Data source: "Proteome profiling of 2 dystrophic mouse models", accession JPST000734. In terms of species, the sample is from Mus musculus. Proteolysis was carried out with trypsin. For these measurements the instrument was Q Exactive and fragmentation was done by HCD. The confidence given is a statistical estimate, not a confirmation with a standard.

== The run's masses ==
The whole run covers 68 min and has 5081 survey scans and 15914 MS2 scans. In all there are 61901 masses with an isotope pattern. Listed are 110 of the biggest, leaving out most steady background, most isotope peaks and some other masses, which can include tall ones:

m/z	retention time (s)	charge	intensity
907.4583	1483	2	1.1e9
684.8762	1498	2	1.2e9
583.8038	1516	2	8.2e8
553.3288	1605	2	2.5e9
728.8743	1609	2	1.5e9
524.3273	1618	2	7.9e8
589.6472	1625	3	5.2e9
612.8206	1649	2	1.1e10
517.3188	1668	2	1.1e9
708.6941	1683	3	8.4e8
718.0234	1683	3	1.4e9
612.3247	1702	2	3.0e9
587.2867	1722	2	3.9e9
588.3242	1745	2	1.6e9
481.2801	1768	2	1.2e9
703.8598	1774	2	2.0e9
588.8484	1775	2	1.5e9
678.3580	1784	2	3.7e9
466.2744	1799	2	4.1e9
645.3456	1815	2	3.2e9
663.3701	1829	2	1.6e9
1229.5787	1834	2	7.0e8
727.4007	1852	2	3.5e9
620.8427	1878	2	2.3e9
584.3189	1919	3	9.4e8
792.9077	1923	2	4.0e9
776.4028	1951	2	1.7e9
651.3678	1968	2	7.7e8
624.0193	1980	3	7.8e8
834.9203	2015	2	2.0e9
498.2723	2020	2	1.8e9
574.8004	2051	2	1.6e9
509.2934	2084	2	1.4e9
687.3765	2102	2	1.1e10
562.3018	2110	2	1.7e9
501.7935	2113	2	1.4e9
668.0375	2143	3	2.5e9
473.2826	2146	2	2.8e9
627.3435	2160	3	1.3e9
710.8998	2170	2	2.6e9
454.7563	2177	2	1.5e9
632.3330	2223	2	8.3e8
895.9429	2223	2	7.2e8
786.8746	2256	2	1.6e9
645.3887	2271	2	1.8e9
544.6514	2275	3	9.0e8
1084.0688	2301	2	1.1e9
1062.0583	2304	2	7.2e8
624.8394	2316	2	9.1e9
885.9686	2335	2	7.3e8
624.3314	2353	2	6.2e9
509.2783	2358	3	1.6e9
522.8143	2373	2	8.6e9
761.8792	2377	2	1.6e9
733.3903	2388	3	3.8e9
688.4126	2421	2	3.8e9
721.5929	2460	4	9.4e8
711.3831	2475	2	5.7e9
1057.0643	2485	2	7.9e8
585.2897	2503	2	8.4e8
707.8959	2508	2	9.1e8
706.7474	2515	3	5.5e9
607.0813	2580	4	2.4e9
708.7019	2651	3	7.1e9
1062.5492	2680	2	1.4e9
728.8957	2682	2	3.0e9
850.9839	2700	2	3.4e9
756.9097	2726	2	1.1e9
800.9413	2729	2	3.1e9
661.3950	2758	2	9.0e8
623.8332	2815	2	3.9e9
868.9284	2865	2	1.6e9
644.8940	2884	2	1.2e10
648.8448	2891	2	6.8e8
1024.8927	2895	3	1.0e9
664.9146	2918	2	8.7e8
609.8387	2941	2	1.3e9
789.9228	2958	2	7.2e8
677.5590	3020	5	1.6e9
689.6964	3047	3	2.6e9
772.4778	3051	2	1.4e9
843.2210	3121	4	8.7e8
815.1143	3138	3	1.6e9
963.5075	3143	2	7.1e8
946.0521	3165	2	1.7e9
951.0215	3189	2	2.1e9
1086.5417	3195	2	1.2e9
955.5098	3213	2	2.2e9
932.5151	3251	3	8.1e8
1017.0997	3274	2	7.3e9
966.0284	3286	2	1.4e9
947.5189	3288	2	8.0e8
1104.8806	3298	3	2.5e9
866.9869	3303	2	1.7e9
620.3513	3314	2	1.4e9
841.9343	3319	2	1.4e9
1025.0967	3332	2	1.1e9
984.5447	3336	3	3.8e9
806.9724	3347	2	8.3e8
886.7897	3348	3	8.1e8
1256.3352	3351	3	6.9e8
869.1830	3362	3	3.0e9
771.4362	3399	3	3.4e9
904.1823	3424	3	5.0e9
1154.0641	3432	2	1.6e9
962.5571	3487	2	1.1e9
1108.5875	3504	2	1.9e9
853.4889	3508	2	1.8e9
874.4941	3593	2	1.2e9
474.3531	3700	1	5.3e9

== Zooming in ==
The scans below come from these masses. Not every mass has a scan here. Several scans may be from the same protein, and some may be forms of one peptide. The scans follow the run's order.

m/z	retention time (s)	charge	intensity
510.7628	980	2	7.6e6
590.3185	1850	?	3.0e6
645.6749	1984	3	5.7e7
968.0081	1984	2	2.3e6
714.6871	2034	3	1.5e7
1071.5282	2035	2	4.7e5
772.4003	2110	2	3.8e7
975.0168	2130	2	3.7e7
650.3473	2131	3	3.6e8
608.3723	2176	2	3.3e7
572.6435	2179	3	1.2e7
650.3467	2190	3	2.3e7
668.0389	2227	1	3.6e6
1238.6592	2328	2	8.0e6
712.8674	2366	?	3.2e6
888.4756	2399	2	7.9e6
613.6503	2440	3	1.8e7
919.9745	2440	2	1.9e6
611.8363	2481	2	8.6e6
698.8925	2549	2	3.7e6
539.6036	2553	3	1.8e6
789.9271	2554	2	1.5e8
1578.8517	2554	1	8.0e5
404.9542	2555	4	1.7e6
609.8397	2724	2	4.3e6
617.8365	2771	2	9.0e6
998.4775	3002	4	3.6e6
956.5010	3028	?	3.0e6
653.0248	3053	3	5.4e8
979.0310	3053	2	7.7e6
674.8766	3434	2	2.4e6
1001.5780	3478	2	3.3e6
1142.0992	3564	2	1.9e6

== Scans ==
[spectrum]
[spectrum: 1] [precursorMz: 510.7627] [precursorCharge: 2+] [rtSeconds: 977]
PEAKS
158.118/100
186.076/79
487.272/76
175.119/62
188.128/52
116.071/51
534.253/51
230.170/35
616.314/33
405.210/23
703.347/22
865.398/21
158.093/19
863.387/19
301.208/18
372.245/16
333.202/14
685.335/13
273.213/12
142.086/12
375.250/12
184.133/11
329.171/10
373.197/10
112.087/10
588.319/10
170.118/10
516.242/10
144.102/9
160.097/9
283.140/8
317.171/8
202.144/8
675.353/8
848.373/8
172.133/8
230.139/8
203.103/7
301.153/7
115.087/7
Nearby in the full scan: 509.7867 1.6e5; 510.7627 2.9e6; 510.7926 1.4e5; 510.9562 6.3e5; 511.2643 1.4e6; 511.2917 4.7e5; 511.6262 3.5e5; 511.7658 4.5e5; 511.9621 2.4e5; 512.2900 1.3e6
Fragment ions:
mz,ion
175.119,y(1) +R
405.210,y(3) +SE(me)
534.253,y(4) +E
301.208,b(1) +(tmt)-A
372.245,b(2) +A
487.272,b(3) +D
616.314,b(4) +E
703.347,b(5) +S
158.093,y(1)-NH3
301.153,y(2)-NH3
516.242,y(4)-H2O
685.335,b(5)-H2O
273.213,a(1)
588.319,a(4)
675.353,a(5)
112.087,R-NH3 immonium
230.170,whole tag
Best match: (tmt)-AADESE(me)R
Confidence in the match: fairly confident, 90%
Source protein: Tropomyosin alpha-1 chain (Tpm1, P58771) (or a close relative)

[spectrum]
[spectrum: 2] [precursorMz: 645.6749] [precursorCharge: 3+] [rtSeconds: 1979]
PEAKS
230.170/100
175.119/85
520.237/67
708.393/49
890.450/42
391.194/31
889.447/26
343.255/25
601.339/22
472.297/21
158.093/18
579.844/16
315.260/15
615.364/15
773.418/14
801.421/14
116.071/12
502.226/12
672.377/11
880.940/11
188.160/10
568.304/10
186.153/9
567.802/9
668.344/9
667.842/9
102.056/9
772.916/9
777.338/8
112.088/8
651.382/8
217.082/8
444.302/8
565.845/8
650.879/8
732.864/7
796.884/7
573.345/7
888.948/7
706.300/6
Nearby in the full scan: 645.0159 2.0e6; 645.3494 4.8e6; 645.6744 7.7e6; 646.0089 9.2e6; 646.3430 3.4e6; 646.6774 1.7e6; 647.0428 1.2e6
Fragment ions:
mz,ion
175.119,y(1) +R
391.194,y(3) +SE
520.237,y(4) +E
706.300,y(6) +AD
777.338,y(7) +A
567.802,y(8)++ +K(tmt)
667.842,y(10)++ +AE
796.884,y(12)++ +EE
343.255,b(1) +(tmt)-L
472.297,b(2) +E
601.339,b(3) +E
672.377,b(4) +A
801.421,b(5) +E
579.844,b(6)++ +K(tmt)
615.364,b(7)++ +A
650.879,b(8)++ +A
708.393,b(9)++ +D
772.916,b(10)++ +E
158.093,y(1)-NH3
502.226,y(4)-H2O
315.260,a(1)
444.302,a(2)
573.345,a(3)
217.082,ES internal
102.056,E immonium
112.088,R-NH3 immonium
230.170,whole tag
568.304,y(8)++ iso1
651.382,b(8)++ iso1
668.344,y(10)++ iso1
773.418,b(10)++ iso1
Best match: (tmt)-LEEAEK(tmt)AADESER
Confidence in the match: confident, 99%
Source protein: Tropomyosin alpha-1 chain (Tpm1, P58771) (or a close relative)

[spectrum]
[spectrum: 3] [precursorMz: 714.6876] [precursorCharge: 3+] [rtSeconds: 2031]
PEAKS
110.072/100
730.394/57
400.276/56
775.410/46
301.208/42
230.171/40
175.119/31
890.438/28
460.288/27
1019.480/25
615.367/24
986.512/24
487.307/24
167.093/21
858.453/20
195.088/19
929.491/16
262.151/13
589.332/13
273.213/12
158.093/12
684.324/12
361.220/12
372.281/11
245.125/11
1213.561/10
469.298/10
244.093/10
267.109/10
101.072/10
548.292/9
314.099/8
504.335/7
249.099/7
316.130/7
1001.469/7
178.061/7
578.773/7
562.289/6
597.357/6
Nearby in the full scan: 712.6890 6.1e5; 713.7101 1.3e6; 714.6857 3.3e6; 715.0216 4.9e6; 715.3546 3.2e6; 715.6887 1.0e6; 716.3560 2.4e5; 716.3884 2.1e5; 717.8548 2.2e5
Fragment ions:
mz,ion
175.119,y(1) +R
262.151,y(2) +S
361.220,y(3) +V
460.288,y(4) +V
589.332,y(5) +E
775.410,y(6) +W
890.438,y(7) +D
1019.480,y(8) +E
578.773,y(9)++ +H
1213.561,y(10) +G
301.208,b(1) +(tmt)-A
400.276,b(2) +V
487.307,b(3) +S
615.367,b(4) +Q
730.394,b(5) +D
858.453,b(6) +Q
929.491,b(7) +A
986.512,b(8) +G
562.289,b(9)++ +H
684.324,b(11)++ +ED
158.093,y(1)-NH3
245.125,y(2)-NH3
1001.469,y(8)-H2O
469.298,b(3)-H2O
597.357,b(4)-H2O
273.213,a(1)
372.281,a(2)
167.093,GH-CO internal
195.088,GH internal
244.093,QD internal
249.099,HE-H2O internal
267.109,HE internal
316.130,WE internal
101.072,Q immonium
110.072,H immonium
230.171,whole tag
Best match: (tmt)-AVSQDQAGHEDWEVVSR
Confidence in the match: confident, 99%
Source protein: Starch-binding domain-containing protein 1 (Stbd1, Q8C7E7)

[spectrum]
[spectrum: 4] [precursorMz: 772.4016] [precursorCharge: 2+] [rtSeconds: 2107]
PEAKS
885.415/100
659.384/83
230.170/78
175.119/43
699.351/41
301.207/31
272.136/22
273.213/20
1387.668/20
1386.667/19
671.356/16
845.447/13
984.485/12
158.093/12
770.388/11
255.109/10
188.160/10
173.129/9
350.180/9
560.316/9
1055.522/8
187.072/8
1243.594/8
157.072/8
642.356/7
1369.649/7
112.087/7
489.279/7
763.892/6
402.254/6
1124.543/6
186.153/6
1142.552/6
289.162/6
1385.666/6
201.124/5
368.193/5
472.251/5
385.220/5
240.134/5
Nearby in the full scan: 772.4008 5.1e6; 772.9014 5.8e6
Fragment ions:
mz,ion
175.119,y(1) +R
289.162,y(2) +N
489.279,y(4) +SL
560.316,y(5) +A
659.384,y(6) +V
845.447,y(8) +AD
1243.594,y(12)
301.207,b(1) +(tmt)-A
402.254,b(2) +T
699.351,b(5) +D(-h2o)AE
770.388,b(6) +A
885.415,b(7) +D
984.485,b(8) +V
1055.522,b(9) +A
1142.552,b(10) +S
158.093,y(1)-NH3
272.136,y(2)-NH3
385.220,y(3)-NH3
472.251,y(4)-NH3
642.356,y(6)-NH3
1124.543,b(10)-H2O
273.213,a(1)
671.356,a(5)
763.892,parent-NH3++
173.129,SL-CO internal
187.072,AD internal
201.124,SL internal
112.087,R-NH3 immonium
230.170,whole tag
Best match: (tmt)-ATD(-h2o)AEADVASLNR
Confidence in the match: tentative, 40%
Other possibilities: (tmt)-AT(-h2o)DAEADVASLNR [tentative, 40%]; (tmt)-ATDAE(-h2o)ADVASLNR [doubtful, 5%]
Localization is not certain.
Source protein: Tropomyosin alpha-1 chain (Tpm1, P58771) (or a close relative)

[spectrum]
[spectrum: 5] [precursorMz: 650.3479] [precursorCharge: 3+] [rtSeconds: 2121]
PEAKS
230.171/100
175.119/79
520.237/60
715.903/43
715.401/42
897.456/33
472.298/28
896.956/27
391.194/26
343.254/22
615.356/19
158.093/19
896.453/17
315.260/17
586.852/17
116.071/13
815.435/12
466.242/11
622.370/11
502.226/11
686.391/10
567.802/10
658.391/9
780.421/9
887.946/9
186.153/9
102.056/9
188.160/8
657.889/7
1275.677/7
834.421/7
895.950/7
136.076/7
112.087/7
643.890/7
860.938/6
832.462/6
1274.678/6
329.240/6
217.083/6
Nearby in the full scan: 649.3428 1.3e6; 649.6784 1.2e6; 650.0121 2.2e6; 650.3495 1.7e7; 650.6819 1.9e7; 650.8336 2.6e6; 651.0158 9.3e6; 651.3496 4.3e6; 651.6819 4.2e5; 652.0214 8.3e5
Compared with scan 2, the neutral mass is about 14.02 Da heavier. Shared peaks include that scan's b(1), b(2), y(1), y(3), y(4) and y(8)++. Shifted by that mass, divided by the ion's charge: scan 2's b(3) to 615.356, b(4) to 686.391, b(5) to 815.435, b(6)++ to 586.852, b(7)++ to 622.370.
Fragment ions:
mz,ion
175.119,y(1) +R
391.194,y(3) +SE
520.237,y(4) +E
567.802,y(8)++
343.254,b(1) +(tmt)-L
472.298,b(2) +E
615.356,b(3) +E(me)
686.391,b(4) +A
815.435,b(5) +E
586.852,b(6)++ +K(tmt)
622.370,b(7)++ +A
657.889,b(8)++ +A
715.401,b(9)++ +D
158.093,y(1)-NH3
502.226,y(4)-H2O
315.260,a(1)
217.083,ES internal
102.056,E immonium
112.087,R-NH3 immonium
230.171,whole tag
658.391,b(8)++ iso1
715.903,b(9)++ iso1
Best match: (tmt)-LEE(me)AEK(tmt)AADESER
Confidence in the match: fairly confident, 90%
Source protein: Tropomyosin alpha-1 chain (Tpm1, P58771) (or a close relative)

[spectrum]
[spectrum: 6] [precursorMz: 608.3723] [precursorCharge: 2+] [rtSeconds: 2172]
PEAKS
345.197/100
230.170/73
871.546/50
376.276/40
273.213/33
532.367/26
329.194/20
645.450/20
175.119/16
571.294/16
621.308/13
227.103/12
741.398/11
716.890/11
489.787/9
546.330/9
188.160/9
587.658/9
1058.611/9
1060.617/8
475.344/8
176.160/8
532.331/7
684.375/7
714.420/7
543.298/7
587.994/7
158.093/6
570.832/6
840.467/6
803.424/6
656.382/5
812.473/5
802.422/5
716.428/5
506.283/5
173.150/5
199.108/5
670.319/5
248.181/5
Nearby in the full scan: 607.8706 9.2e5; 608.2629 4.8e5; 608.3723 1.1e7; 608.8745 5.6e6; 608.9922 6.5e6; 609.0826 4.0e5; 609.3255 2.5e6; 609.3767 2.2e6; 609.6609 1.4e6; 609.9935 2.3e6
Fragment ions:
mz,ion
376.276,y(1) +K(tmt)
475.344,y(2) +V
532.367,y(3) +G
645.450,y(4) +L
871.546,y(6) +PE
345.197,b(1) +(tmt)-D
571.294,b(3) +PE
684.375,b(4) +L
741.398,b(5) +G
840.467,b(6) +V
543.298,a(3)
656.382,a(4)
812.473,a(6)
199.108,PE-CO internal
227.103,PE internal
230.170,whole tag
Best match: (tmt)-DPELGVK(tmt)
Confidence in the match: confident, 98%
Source protein: Elongation factor Tu, mitochondrial (Tufm, Q8BFR5)

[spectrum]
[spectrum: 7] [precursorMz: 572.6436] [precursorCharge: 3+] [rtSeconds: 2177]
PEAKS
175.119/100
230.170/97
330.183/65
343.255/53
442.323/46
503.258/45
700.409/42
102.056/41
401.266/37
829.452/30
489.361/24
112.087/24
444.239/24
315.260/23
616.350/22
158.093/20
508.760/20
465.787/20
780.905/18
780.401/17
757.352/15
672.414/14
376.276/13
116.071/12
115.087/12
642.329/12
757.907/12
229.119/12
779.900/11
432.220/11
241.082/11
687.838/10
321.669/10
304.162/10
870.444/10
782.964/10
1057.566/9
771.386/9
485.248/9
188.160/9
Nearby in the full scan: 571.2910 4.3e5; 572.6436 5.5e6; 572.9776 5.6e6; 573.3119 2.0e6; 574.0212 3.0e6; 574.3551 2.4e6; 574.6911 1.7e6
Fragment ions:
mz,ion
175.119,y(1) +R
304.162,y(2) +E
432.220,y(3) +Q
503.258,y(4) +A
330.183,y(5)++ +R
444.239,y(7)++ +LD
508.760,y(8)++ +E
343.255,b(1) +(tmt)-L
442.323,b(2) +V
700.409,b(4) +EE
829.452,b(5) +E
1057.566,b(7) +LD
158.093,y(1)-NH3
485.248,y(4)-H2O
642.329,y(5)-NH3
321.669,y(5)-NH3++
757.352,y(6)-NH3
870.444,y(7)-NH3
315.260,a(1)
672.414,a(4)
229.119,VE internal
102.056,E immonium
112.087,R-NH3 immonium
230.170,whole tag
Best match: (tmt)-LVEEELDRAQER
Confidence in the match: confident, 99%
Source protein: Tropomyosin alpha-1 chain (Tpm1, P58771) (or a close relative)

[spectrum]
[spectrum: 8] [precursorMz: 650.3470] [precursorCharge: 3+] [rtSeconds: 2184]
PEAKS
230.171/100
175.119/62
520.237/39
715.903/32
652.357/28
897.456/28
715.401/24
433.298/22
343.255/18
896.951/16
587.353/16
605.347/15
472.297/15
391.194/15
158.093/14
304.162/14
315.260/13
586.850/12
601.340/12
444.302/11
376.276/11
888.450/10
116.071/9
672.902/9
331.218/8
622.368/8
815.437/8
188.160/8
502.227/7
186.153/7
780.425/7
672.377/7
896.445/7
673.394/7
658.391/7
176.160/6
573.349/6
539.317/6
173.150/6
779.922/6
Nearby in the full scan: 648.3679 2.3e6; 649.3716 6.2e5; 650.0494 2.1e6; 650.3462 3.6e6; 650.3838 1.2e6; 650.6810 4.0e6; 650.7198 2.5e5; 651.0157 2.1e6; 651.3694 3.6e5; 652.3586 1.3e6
The same precursor as scan 5. A modification may sit on another residue here, which would move the fragments between the two sites. Shared peaks include that scan's b(2), b(5), b(6)++, b(7)++, b(9)++, y(1), y(3) and y(4).
Fragment ions:
mz,ion
175.119,y(1) +R
304.162,y(2) +E
391.194,y(3) +S
520.237,y(4) +E
343.255,b(1) +(tmt)-L
472.297,b(2) +E
601.340,b(3) +E
672.377,b(4) +A
815.437,b(5) +E(me)
586.850,b(6)++ +K(tmt)
622.368,b(7)++ +A
715.401,b(9)++ +AD
779.922,b(10)++ +E
158.093,y(1)-NH3
502.227,y(4)-H2O
315.260,a(1)
444.302,a(2)
573.349,a(3)
230.171,whole tag
587.353,b(6)++ iso1
715.903,b(9)++ iso1
780.425,b(10)++ iso1
Best match: (tmt)-LEEAE(me)K(tmt)AADESER
Confidence in the match: fairly confident, 90%
Source protein: Tropomyosin alpha-1 chain (Tpm1, P58771) (or a close relative)

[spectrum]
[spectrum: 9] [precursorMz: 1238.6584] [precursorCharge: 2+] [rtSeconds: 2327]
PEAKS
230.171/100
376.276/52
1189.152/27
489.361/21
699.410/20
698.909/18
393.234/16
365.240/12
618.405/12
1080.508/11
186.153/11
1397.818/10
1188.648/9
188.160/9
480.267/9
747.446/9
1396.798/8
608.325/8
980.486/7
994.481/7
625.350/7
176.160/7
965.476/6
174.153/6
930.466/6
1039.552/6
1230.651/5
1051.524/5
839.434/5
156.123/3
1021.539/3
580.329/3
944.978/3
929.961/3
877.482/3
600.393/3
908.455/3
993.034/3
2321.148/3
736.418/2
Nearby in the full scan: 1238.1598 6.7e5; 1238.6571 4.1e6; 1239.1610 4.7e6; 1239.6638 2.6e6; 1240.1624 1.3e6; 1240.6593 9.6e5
Fragment ions:
mz,ion
376.276,y(1) +K(tmt)
489.361,y(2) +I
618.405,y(3) +E
747.446,y(4) +E
1039.552,y(6) +YE
1396.798,y(7) +K(tmt)
698.909,y(7)++
393.234,b(1) +(tmt)-Y
480.267,b(2) +S
608.325,b(3) +Q
965.476,b(5) +K(succ)E
1080.508,b(6) +D
929.961,b(10)++
994.481,b(11)++ +E
600.393,y(3)-H2O
1021.539,y(6)-H2O
365.240,a(1)
580.329,a(3)
230.171,whole tag
699.410,y(7)++ iso1
930.466,b(10)++ iso1
Best match: (tmt)-YSQK(succ)EDK(tmt)YEEEIK(tmt)
Confidence in the match: leaning, 80%
Other possibilities: another sequence or form [doubtful, 20%]
Source protein: Tropomyosin alpha-1 chain (Tpm1, P58771) (or a close relative), if the peptide is right

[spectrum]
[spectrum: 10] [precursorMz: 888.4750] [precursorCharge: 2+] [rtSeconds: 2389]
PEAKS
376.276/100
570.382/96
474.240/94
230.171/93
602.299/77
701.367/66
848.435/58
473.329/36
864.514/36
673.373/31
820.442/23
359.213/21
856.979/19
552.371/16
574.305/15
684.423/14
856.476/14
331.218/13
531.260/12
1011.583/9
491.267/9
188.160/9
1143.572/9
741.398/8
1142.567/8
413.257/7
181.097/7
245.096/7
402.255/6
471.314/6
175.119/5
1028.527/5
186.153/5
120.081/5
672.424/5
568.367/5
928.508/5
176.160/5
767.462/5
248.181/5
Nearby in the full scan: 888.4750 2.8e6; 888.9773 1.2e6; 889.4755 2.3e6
Fragment ions:
mz,ion
376.276,y(1) +K(tmt)
473.329,y(2) +P
570.382,y(3) +P
684.423,y(4) +N
928.508,y(6) +PM(ox)
359.213,b(1) +(tmt)-E
474.240,b(2) +D
602.299,b(3) +Q
701.367,b(4) +V
848.435,b(5) +F
552.371,y(3)-H2O
767.462,y(5)-CH4SO
864.514,y(6)-CH4SO
1011.583,y(7)-CH4SO
1028.527,b(7)-CH4SO
1142.567,b(8)-CH4SO
331.218,a(1)
574.305,a(3)
673.373,a(4)
820.442,a(5)
856.476,parent-CH4SO++
245.096,PM(ox) internal
120.081,F immonium
230.171,whole tag
856.979,parent-CH4SO++ iso1
1143.572,b(8)-CH4SO iso1
Best match: (tmt)-EDQVFPM(ox)NPPK(tmt)
Confidence in the match: confident, 99%
Source protein: Myosin-8 (Myh8, P13542)

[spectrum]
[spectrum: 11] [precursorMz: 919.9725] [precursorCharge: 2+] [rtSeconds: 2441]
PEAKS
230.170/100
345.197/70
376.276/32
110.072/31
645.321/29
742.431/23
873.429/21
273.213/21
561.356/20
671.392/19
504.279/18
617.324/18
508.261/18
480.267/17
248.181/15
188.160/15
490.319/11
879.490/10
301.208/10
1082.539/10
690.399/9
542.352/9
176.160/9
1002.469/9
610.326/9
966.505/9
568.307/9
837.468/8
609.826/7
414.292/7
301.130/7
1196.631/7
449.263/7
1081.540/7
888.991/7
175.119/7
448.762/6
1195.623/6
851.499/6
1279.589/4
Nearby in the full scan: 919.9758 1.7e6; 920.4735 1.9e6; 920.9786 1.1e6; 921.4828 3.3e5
Fragment ions:
mz,ion
376.276,y(1) +K(tmt)
490.319,y(2) +N
561.356,y(3) +A
690.399,y(4) +E
837.468,y(5) +F
966.505,y(6) +E
1081.540,y(7) +D
345.197,b(1) +(tmt)-D
508.261,b(2) +Y
645.321,b(3) +H
873.429,b(5) +LD
1002.469,b(6) +E
480.267,a(2)
617.324,a(3)
301.130,YH internal
110.072,H immonium
230.170,whole tag
Best match: (tmt)-DYHLDEFEANK(tmt)
Confidence in the match: confident, 99%
Source protein: Myoferlin (Myof, Q69ZN7)

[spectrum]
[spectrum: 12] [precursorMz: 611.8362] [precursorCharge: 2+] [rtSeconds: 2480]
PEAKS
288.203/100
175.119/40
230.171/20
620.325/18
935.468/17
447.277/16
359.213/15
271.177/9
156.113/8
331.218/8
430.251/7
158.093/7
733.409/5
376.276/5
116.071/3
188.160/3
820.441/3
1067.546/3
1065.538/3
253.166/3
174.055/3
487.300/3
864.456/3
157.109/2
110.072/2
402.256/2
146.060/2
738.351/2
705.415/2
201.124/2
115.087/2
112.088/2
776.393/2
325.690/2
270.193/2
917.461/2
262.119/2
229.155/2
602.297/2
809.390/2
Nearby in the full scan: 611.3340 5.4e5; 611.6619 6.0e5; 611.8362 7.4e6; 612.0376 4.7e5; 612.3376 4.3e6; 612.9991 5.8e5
Fragment ions:
mz,ion
175.119,y(1) +R
288.203,y(2) +I
864.456,y(7)
359.213,b(1) +(tmt)-E
430.251,b(2) +A
620.325,b(3) +W(kyn)
733.409,b(4) +I
820.441,b(5) +S
935.468,b(6) +D
157.109,y(1)-H2O
158.093,y(1)-NH3
270.193,y(2)-H2O
271.177,y(2)-NH3
776.393,y(6)-NH3
917.461,b(6)-H2O
331.218,a(1)
402.256,a(2)
705.415,a(4)
201.124,IS internal
262.119,AW(kyn) internal
112.088,R-NH3 immonium
230.171,whole tag
Best match: (tmt)-EAW(kyn)ISDIR
Confidence in the match: fairly confident, 90%
Source protein: Coronin-7 (Coro7, Q9D2V7)

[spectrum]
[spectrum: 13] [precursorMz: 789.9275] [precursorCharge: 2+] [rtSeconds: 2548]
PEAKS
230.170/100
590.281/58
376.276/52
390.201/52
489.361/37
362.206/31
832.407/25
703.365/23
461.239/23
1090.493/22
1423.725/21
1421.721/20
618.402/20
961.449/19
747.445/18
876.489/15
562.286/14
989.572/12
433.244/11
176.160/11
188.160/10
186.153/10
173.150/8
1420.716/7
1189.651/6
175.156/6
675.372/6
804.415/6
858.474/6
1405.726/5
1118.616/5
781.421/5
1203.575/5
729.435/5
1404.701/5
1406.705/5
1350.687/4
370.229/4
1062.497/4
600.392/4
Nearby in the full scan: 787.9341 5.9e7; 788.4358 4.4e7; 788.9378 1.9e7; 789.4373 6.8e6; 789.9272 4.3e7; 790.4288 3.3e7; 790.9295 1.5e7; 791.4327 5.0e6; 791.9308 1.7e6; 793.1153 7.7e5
Fragment ions:
mz,ion
376.276,y(1) +K(tmt)
489.361,y(2) +L
618.402,y(3) +E
747.445,y(4) +E
876.489,y(5) +E
989.572,y(6) +L
1118.616,y(7) +E
1189.651,y(8) +A
390.201,b(1) +(tmt)-C(cam)
461.239,b(2) +A
590.281,b(3) +E
703.365,b(4) +L
832.407,b(5) +E
961.449,b(6) +E
1090.493,b(7) +E
1203.575,b(8) +L
600.392,y(3)-H2O
729.435,y(4)-H2O
858.474,y(5)-H2O
362.206,a(1)
433.244,a(2)
562.286,a(3)
675.372,a(4)
804.415,a(5)
1062.497,a(7)
230.170,whole tag
Best match: (tmt)-C(cam)AELEEELK(tmt)
Confidence in the match: confident, 99%
Source protein: Tropomyosin alpha-1 chain (Tpm1, P58771)

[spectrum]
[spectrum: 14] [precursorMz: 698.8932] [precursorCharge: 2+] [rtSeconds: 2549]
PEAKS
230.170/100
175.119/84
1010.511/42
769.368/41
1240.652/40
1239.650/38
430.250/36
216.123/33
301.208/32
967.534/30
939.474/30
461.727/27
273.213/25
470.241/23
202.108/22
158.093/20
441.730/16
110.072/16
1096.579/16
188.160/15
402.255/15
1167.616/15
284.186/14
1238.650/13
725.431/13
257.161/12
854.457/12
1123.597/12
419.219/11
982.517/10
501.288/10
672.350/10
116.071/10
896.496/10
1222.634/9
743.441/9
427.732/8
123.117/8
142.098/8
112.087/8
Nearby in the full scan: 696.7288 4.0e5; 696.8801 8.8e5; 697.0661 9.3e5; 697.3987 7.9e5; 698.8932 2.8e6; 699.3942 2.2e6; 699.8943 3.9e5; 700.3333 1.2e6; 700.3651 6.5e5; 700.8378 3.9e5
Fragment ions:
mz,ion
175.119,y(1) +R
896.496,y(9)
967.534,y(10) +A
1096.579,y(11) +E
301.208,b(1) +(tmt)-A
430.250,b(2) +E
501.288,b(3) +A
769.368,b(6) +GD(-h2o)N
939.474,b(8) +LG
1010.511,b(9) +A
1123.597,b(10) +L
158.093,y(1)-NH3
257.161,y(2)-NH3
725.431,y(7)-NH3
273.213,a(1)
402.255,a(2)
982.517,a(9)
112.087,R-NH3 immonium
230.170,whole tag
Best match: (tmt)-AEAGD(-h2o)NLGALVR
Confidence in the match: fairly confident, 85%
Other possibilities: another sequence or form [doubtful, 15%]
Source protein: Elongation factor Tu, mitochondrial (Tufm, Q8BFR5)

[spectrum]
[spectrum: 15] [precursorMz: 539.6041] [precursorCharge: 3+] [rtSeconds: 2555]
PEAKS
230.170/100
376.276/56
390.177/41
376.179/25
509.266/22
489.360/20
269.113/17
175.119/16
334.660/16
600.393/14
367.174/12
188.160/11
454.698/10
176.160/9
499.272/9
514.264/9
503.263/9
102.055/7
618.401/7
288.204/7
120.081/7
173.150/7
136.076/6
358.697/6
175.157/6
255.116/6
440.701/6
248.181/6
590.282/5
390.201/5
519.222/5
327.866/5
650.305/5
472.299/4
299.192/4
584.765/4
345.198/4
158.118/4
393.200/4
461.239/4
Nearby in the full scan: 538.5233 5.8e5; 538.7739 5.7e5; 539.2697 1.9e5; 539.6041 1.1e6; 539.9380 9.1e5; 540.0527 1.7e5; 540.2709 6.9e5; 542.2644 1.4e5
Compared with scan 13, this peptide measures about 37.95 Da heavier. Shared peaks include scan 13's b(1), b(2), b(3), y(1), y(2) and y(3).
Fragment ions:
mz,ion
376.276,y(1) +K(tmt)
489.360,y(2) +L
618.401,y(3) +E
393.200,y(4)++ +E(ca)
514.264,y(6)++ +LE
390.201,b(1) +(tmt)-C(cam)
461.239,b(2) +A
590.282,b(3) +E
600.393,y(3)-H2O
102.055,E immonium
230.170,whole tag
Best match: (tmt)-C(cam)AELEEELK(tmt), carrying a calcium ion in place of two protons (+37.947 Da) at an undetermined site
Confidence in the match: fairly confident, 90%
Source protein: Tropomyosin alpha-1 chain (Tpm1, P58771)

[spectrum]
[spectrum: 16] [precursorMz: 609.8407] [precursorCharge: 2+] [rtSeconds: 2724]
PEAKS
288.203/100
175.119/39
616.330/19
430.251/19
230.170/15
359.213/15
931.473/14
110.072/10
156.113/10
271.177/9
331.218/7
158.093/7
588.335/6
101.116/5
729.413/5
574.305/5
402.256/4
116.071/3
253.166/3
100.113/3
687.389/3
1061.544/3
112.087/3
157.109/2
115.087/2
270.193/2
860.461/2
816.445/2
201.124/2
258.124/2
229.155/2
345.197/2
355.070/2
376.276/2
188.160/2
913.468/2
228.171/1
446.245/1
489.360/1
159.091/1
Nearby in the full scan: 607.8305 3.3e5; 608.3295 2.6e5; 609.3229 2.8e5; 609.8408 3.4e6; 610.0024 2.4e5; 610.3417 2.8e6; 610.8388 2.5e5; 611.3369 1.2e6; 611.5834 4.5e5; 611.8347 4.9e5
Against scan 12, this peptide measures about 3.99 Da lighter. Recurring here: scan 12's b(1), b(2), y(1) and y(2). Moved by the same mass: that scan's b(3) to 616.330, b(4) to 729.413, b(5) to 816.445, b(6) to 931.473, y(7) to 860.461.
Fragment ions:
mz,ion
175.119,y(1) +R
288.203,y(2) +I
860.461,y(7)
359.213,b(1) +(tmt)-E
430.251,b(2) +A
616.330,b(3) +W
729.413,b(4) +I
816.445,b(5) +S
931.473,b(6) +D
157.109,y(1)-H2O
158.093,y(1)-NH3
270.193,y(2)-H2O
271.177,y(2)-NH3
913.468,b(6)-H2O
331.218,a(1)
402.256,a(2)
588.335,a(3)
201.124,IS internal
258.124,AW internal
112.087,R-NH3 immonium
159.091,W immonium
230.170,whole tag
Best match: (tmt)-EAWISDIR
Confidence in the match: confident, 99%
Source protein: Coronin-7 (Coro7, Q9D2V7)

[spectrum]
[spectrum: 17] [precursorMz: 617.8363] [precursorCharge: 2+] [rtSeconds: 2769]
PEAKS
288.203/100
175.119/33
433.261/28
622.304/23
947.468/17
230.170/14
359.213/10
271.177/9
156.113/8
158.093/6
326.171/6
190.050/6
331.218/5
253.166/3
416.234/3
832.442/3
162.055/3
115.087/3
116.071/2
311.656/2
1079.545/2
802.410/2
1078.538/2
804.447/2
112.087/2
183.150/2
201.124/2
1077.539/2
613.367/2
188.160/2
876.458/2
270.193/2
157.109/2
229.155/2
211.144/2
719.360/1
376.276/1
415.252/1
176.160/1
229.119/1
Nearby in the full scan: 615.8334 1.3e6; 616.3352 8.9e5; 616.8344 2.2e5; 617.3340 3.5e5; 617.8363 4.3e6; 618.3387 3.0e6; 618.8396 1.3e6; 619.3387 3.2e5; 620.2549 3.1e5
Compared with scan 16, this peptide measures about 15.99 Da heavier. The peaks in common include scan 16's b(1), y(1) and y(2). Shifted by that mass: that scan's b(5) to 832.442, b(6) to 947.468, y(7) to 876.458.
Fragment ions:
mz,ion
175.119,y(1) +R
288.203,y(2) +I
876.458,y(7)
359.213,b(1) +(tmt)-E
832.442,b(5)
947.468,b(6) +D
157.109,y(1)-H2O
158.093,y(1)-NH3
270.193,y(2)-H2O
271.177,y(2)-NH3
331.218,a(1)
804.447,a(5)
201.124,IS internal
229.119,DI internal
112.087,R-NH3 immonium
230.170,whole tag
Best match: (tmt)-EAW(ox)ISDIR
Confidence in the match: tentative, 55%
Other possibilities: another sequence or form [tentative, 45%]
Source protein: Coronin-7 (Coro7, Q9D2V7), if the peptide is right

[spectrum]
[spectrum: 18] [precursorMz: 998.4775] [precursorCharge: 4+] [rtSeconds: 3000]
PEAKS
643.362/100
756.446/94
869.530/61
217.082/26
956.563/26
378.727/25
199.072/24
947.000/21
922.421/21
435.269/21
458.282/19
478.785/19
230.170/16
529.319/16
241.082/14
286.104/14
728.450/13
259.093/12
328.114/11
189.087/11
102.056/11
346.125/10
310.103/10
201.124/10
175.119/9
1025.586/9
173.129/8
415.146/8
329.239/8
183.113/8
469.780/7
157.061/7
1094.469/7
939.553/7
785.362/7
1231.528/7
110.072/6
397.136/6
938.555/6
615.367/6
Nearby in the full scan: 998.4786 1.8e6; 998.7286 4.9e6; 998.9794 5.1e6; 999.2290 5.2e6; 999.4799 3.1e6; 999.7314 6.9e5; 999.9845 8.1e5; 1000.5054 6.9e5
Fragment ions:
mz,ion
175.119,y(1) +R
785.362,y(6)
922.421,y(7) +H
1094.469,y(9) +GD
1231.528,y(10) +H
329.239,b(1) +(tmt)-V
458.282,b(2) +E
529.319,b(3) +A
643.362,b(4) +N
756.446,b(5) +L
869.530,b(6) +L
956.563,b(7) +S
938.555,b(7)-H2O
1025.586,b(8)-H2O
615.367,a(4)
728.450,a(5)
173.129,LS-CO internal
183.113,LS-H2O internal
189.087,SE-CO internal
199.072,SE-H2O internal
201.124,LS internal
217.082,SE internal
241.082,EE-H2O internal
259.093,EE internal
328.114,SEE-H2O internal
346.125,SEE internal
102.056,E immonium
110.072,H immonium
230.170,whole tag
939.553,b(7)-H2O iso1
Best match: (tmt)-VEANLLSSEESLSASELSGEQLQEHGDHSC(cam)LSYR
Confidence in the match: fairly confident, 90%
Source protein: Acetyl-CoA carboxylase 2 (Acacb, E9Q4Z2)

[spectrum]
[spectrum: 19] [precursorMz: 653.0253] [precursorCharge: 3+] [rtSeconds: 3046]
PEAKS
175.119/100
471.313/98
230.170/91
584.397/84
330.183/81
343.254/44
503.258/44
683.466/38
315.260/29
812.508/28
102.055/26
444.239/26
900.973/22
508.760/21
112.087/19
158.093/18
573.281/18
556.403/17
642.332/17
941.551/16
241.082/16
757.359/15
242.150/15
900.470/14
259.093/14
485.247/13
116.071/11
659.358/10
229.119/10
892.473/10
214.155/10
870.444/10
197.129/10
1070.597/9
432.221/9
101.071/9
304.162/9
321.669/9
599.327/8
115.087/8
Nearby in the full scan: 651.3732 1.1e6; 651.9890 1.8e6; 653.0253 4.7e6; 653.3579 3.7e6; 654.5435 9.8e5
Compared with scan 7, this peptide measures about 241.15 Da heavier. The peaks in common include that scan's b(1), y(1), y(2), y(3), y(4), y(5)++, y(7)++ and y(8)++. Shifted by that mass: that scan's b(2) to 683.466 (b(4) here), b(4) to 941.551 (b(6) here), b(5) to 1070.597 (b(7) here).
Fragment ions:
mz,ion
175.119,y(1) +R
304.162,y(2) +E
432.221,y(3) +Q
503.258,y(4) +A
659.358,y(5) +R
330.183,y(5)++
444.239,y(7)++ +LD
508.760,y(8)++ +E
573.281,y(9)++ +E
343.254,b(1) +(tmt)-I
471.313,b(2) +Q
584.397,b(3) +L
683.466,b(4) +V
812.508,b(5) +E
941.551,b(6) +E
1070.597,b(7) +E
158.093,y(1)-NH3
485.247,y(4)-H2O
642.332,y(5)-NH3
321.669,y(5)-NH3++
757.359,y(6)-NH3
870.444,y(7)-NH3
315.260,a(1)
556.403,a(3)
214.155,QL-CO internal
229.119,VE internal
241.082,EE-H2O internal
242.150,QL internal
259.093,EE internal
101.071,Q immonium
102.055,E immonium
112.087,R-NH3 immonium
230.170,whole tag
Best match: (tmt)-IQLVEEELDRAQER
Confidence in the match: confident, 99%
Source protein: Tropomyosin alpha-1 chain (Tpm1, P58771) (or a close relative)

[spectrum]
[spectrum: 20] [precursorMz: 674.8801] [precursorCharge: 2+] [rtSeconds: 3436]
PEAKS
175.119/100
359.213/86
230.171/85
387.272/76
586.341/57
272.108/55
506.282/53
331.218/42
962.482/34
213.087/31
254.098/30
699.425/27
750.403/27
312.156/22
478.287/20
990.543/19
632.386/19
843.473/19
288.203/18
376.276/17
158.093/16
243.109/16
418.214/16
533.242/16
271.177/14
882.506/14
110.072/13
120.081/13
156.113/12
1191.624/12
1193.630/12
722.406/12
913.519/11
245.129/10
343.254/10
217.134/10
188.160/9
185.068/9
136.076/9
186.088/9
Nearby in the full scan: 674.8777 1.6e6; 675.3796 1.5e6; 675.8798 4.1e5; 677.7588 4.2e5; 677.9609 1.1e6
Fragment ions:
mz,ion
175.119,y(1) +R
288.203,y(2) +L
387.272,y(3) +V
843.473,y(7)
990.543,y(8) +F
359.213,b(1) +(tmt)-E
506.282,b(2) +F
750.403,b(4) +PF
962.482,b(6) +PD
158.093,y(1)-NH3
271.177,y(2)-NH3
331.218,a(1)
478.287,a(2)
722.406,a(4)
213.087,PD internal
217.134,FP-CO internal
245.129,FP internal
312.156,PDV internal
120.081,F immonium
230.171,whole tag
Best match: (tmt)-EFPFPDVLR
Confidence in the match: confident, 99%
Source protein: TBC1 domain family member 17 (Tbc1d17, Q8BYH7)

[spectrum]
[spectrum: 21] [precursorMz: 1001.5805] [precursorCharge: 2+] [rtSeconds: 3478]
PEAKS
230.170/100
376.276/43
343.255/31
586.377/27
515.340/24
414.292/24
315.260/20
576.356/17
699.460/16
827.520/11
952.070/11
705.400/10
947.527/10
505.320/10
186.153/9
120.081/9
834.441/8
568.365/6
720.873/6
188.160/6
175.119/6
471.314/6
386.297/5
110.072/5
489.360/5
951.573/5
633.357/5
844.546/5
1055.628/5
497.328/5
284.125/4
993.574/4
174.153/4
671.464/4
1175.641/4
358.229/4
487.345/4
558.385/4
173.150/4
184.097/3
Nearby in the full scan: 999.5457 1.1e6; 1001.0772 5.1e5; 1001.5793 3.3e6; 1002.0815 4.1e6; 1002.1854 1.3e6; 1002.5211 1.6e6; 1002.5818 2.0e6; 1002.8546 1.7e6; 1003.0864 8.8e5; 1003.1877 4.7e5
Fragment ions:
mz,ion
376.276,y(1) +K(tmt)
505.320,y(2) +E
576.356,y(3) +A
705.400,y(4) +E
834.441,y(5) +E
947.527,y(6) +L
1175.641,y(7) +K(succ)
343.255,b(1) +(tmt)-L
414.292,b(2) +A
515.340,b(3) +T
586.377,b(4) +A
699.460,b(5) +L
827.520,b(6) +Q
1055.628,b(7) +K(succ)
497.328,b(3)-H2O
568.365,b(4)-H2O
315.260,a(1)
386.297,a(2)
487.345,a(3)
558.385,a(4)
671.464,a(5)
230.170,whole tag
Best match: (tmt)-LATALQK(succ)LEEAEK(tmt)
Confidence in the match: fairly confident, 90%
Source protein: Tropomyosin alpha-1 chain (Tpm1, P58771) (or a close relative)

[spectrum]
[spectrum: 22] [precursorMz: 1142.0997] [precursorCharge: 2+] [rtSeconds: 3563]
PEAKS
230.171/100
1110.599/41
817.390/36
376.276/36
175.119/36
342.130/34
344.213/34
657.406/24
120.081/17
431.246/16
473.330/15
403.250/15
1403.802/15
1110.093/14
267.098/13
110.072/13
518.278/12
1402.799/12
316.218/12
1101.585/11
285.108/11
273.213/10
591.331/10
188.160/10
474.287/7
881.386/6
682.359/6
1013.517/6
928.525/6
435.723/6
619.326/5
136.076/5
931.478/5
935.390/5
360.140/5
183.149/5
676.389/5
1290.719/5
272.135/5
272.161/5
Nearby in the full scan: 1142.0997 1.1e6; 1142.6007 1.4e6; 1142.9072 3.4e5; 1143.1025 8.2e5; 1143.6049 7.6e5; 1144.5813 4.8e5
Fragment ions:
mz,ion
175.119,y(1) +R
657.406,y(6)
928.525,y(9) +AAE
1402.799,y(13)
344.213,b(1) +(tmt)-N
431.246,b(2) +S
518.278,b(3) +S
619.326,b(4) +T
881.386,b(6) +M(ox)D
272.135,y(2)-NH3
817.390,b(6)-CH4SO
316.218,a(1)
403.250,a(2)
591.331,a(4)
1110.093,parent-CH4SO++
120.081,F immonium
230.171,whole tag
1403.802,y(13) iso1
Best match: (tmt)-NSSTM(ox)DLTLFAAEAIALNR
Confidence in the match: fairly confident, 90%
Source protein: non-specific serine/threonine protein kinase (Mknk1, Q3U1I8)

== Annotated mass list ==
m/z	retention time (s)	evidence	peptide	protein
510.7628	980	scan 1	(tmt)-AADESE(me)R	Tpm1 (or a close relative)
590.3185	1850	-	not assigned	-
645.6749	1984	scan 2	(tmt)-LEEAEK(tmt)AADESER	Tpm1 (or a close relative)
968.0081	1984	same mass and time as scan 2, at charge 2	(tmt)-LEEAEK(tmt)AADESER	Tpm1 (or a close relative)
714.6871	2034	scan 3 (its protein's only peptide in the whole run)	(tmt)-AVSQDQAGHEDWEVVSR	Stbd1 (rests on one peptide)
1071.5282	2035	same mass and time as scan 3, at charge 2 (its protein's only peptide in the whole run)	(tmt)-AVSQDQAGHEDWEVVSR	Stbd1 (rests on one peptide)
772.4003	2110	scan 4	(tmt)-ATD(-h2o)AEADVASLNR (site uncertain)	Tpm1 (or a close relative)
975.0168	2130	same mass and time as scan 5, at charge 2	(tmt)-LEE(me)AEK(tmt)AADESER	Tpm1 (or a close relative)
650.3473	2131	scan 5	(tmt)-LEE(me)AEK(tmt)AADESER	Tpm1 (or a close relative)
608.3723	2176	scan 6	(tmt)-DPELGVK(tmt)	Tufm
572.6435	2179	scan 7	(tmt)-LVEEELDRAQER	Tpm1 (or a close relative)
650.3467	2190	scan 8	(tmt)-LEEAE(me)K(tmt)AADESER	Tpm1 (or a close relative)
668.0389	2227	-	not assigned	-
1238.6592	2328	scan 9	(tmt)-YSQK(succ)EDK(tmt)YEEEIK(tmt) (uncertain)	Tpm1 (or a close relative), if the peptide is right
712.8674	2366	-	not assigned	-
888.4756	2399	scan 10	(tmt)-EDQVFPM(ox)NPPK(tmt)	Myh8
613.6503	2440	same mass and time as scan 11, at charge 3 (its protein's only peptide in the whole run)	(tmt)-DYHLDEFEANK(tmt)	Myof (rests on one peptide)
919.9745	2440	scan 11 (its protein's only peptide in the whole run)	(tmt)-DYHLDEFEANK(tmt)	Myof (rests on one peptide)
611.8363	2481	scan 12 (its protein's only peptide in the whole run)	(tmt)-EAW(kyn)ISDIR	Coro7 (rests on one peptide)
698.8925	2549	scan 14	(tmt)-AEAGD(-h2o)NLGALVR	Tufm
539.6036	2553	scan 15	(tmt)-C(cam)AELEEELK(tmt) plus a calcium ion in place of two protons (+37.947 Da), site not determined	Tpm1
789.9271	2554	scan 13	(tmt)-C(cam)AELEEELK(tmt)	Tpm1
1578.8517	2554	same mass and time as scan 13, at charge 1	(tmt)-C(cam)AELEEELK(tmt)	Tpm1
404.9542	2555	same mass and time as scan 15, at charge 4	(tmt)-C(cam)AELEEELK(tmt), carrying a calcium ion in place of two protons (+37.947 Da) at an undetermined site	Tpm1
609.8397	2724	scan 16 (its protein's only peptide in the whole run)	(tmt)-EAWISDIR	Coro7 (rests on one peptide)
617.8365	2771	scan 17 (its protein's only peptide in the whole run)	(tmt)-EAW(ox)ISDIR (uncertain)	Coro7, if the peptide is right (rests on one peptide)
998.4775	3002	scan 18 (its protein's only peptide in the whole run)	(tmt)-VEANLLSSEESLSASELSGEQLQEHGDHSC(cam)LSYR	Acacb (rests on one peptide)
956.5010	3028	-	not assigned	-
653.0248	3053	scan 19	(tmt)-IQLVEEELDRAQER	Tpm1 (or a close relative)
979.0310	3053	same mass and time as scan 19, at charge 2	(tmt)-IQLVEEELDRAQER	Tpm1 (or a close relative)
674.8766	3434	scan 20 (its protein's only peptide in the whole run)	(tmt)-EFPFPDVLR	Tbc1d17 (rests on one peptide)
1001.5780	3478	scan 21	(tmt)-LATALQK(succ)LEEAEK(tmt)	Tpm1 (or a close relative)
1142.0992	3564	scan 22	(tmt)-NSSTM(ox)DLTLFAAEAIALNR	Mknk1

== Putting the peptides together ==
- Scans 1, 2, 4, 5, 7, 8, 13, 15, 19 and 21: 7 peptides of Tropomyosin alpha-1 chain (Tpm1, P58771). These scans cover residues 78-90, 92-125 and 190-198 of its 284 residues. 6 of the peptides could also come from a close relative. Scan 9 may belong here too.
- Scans 6 and 14: 2 peptides of Elongation factor Tu, mitochondrial (Tufm, Q8BFR5). These scans cover residues 228-234 and 316-327 of its 452 residues.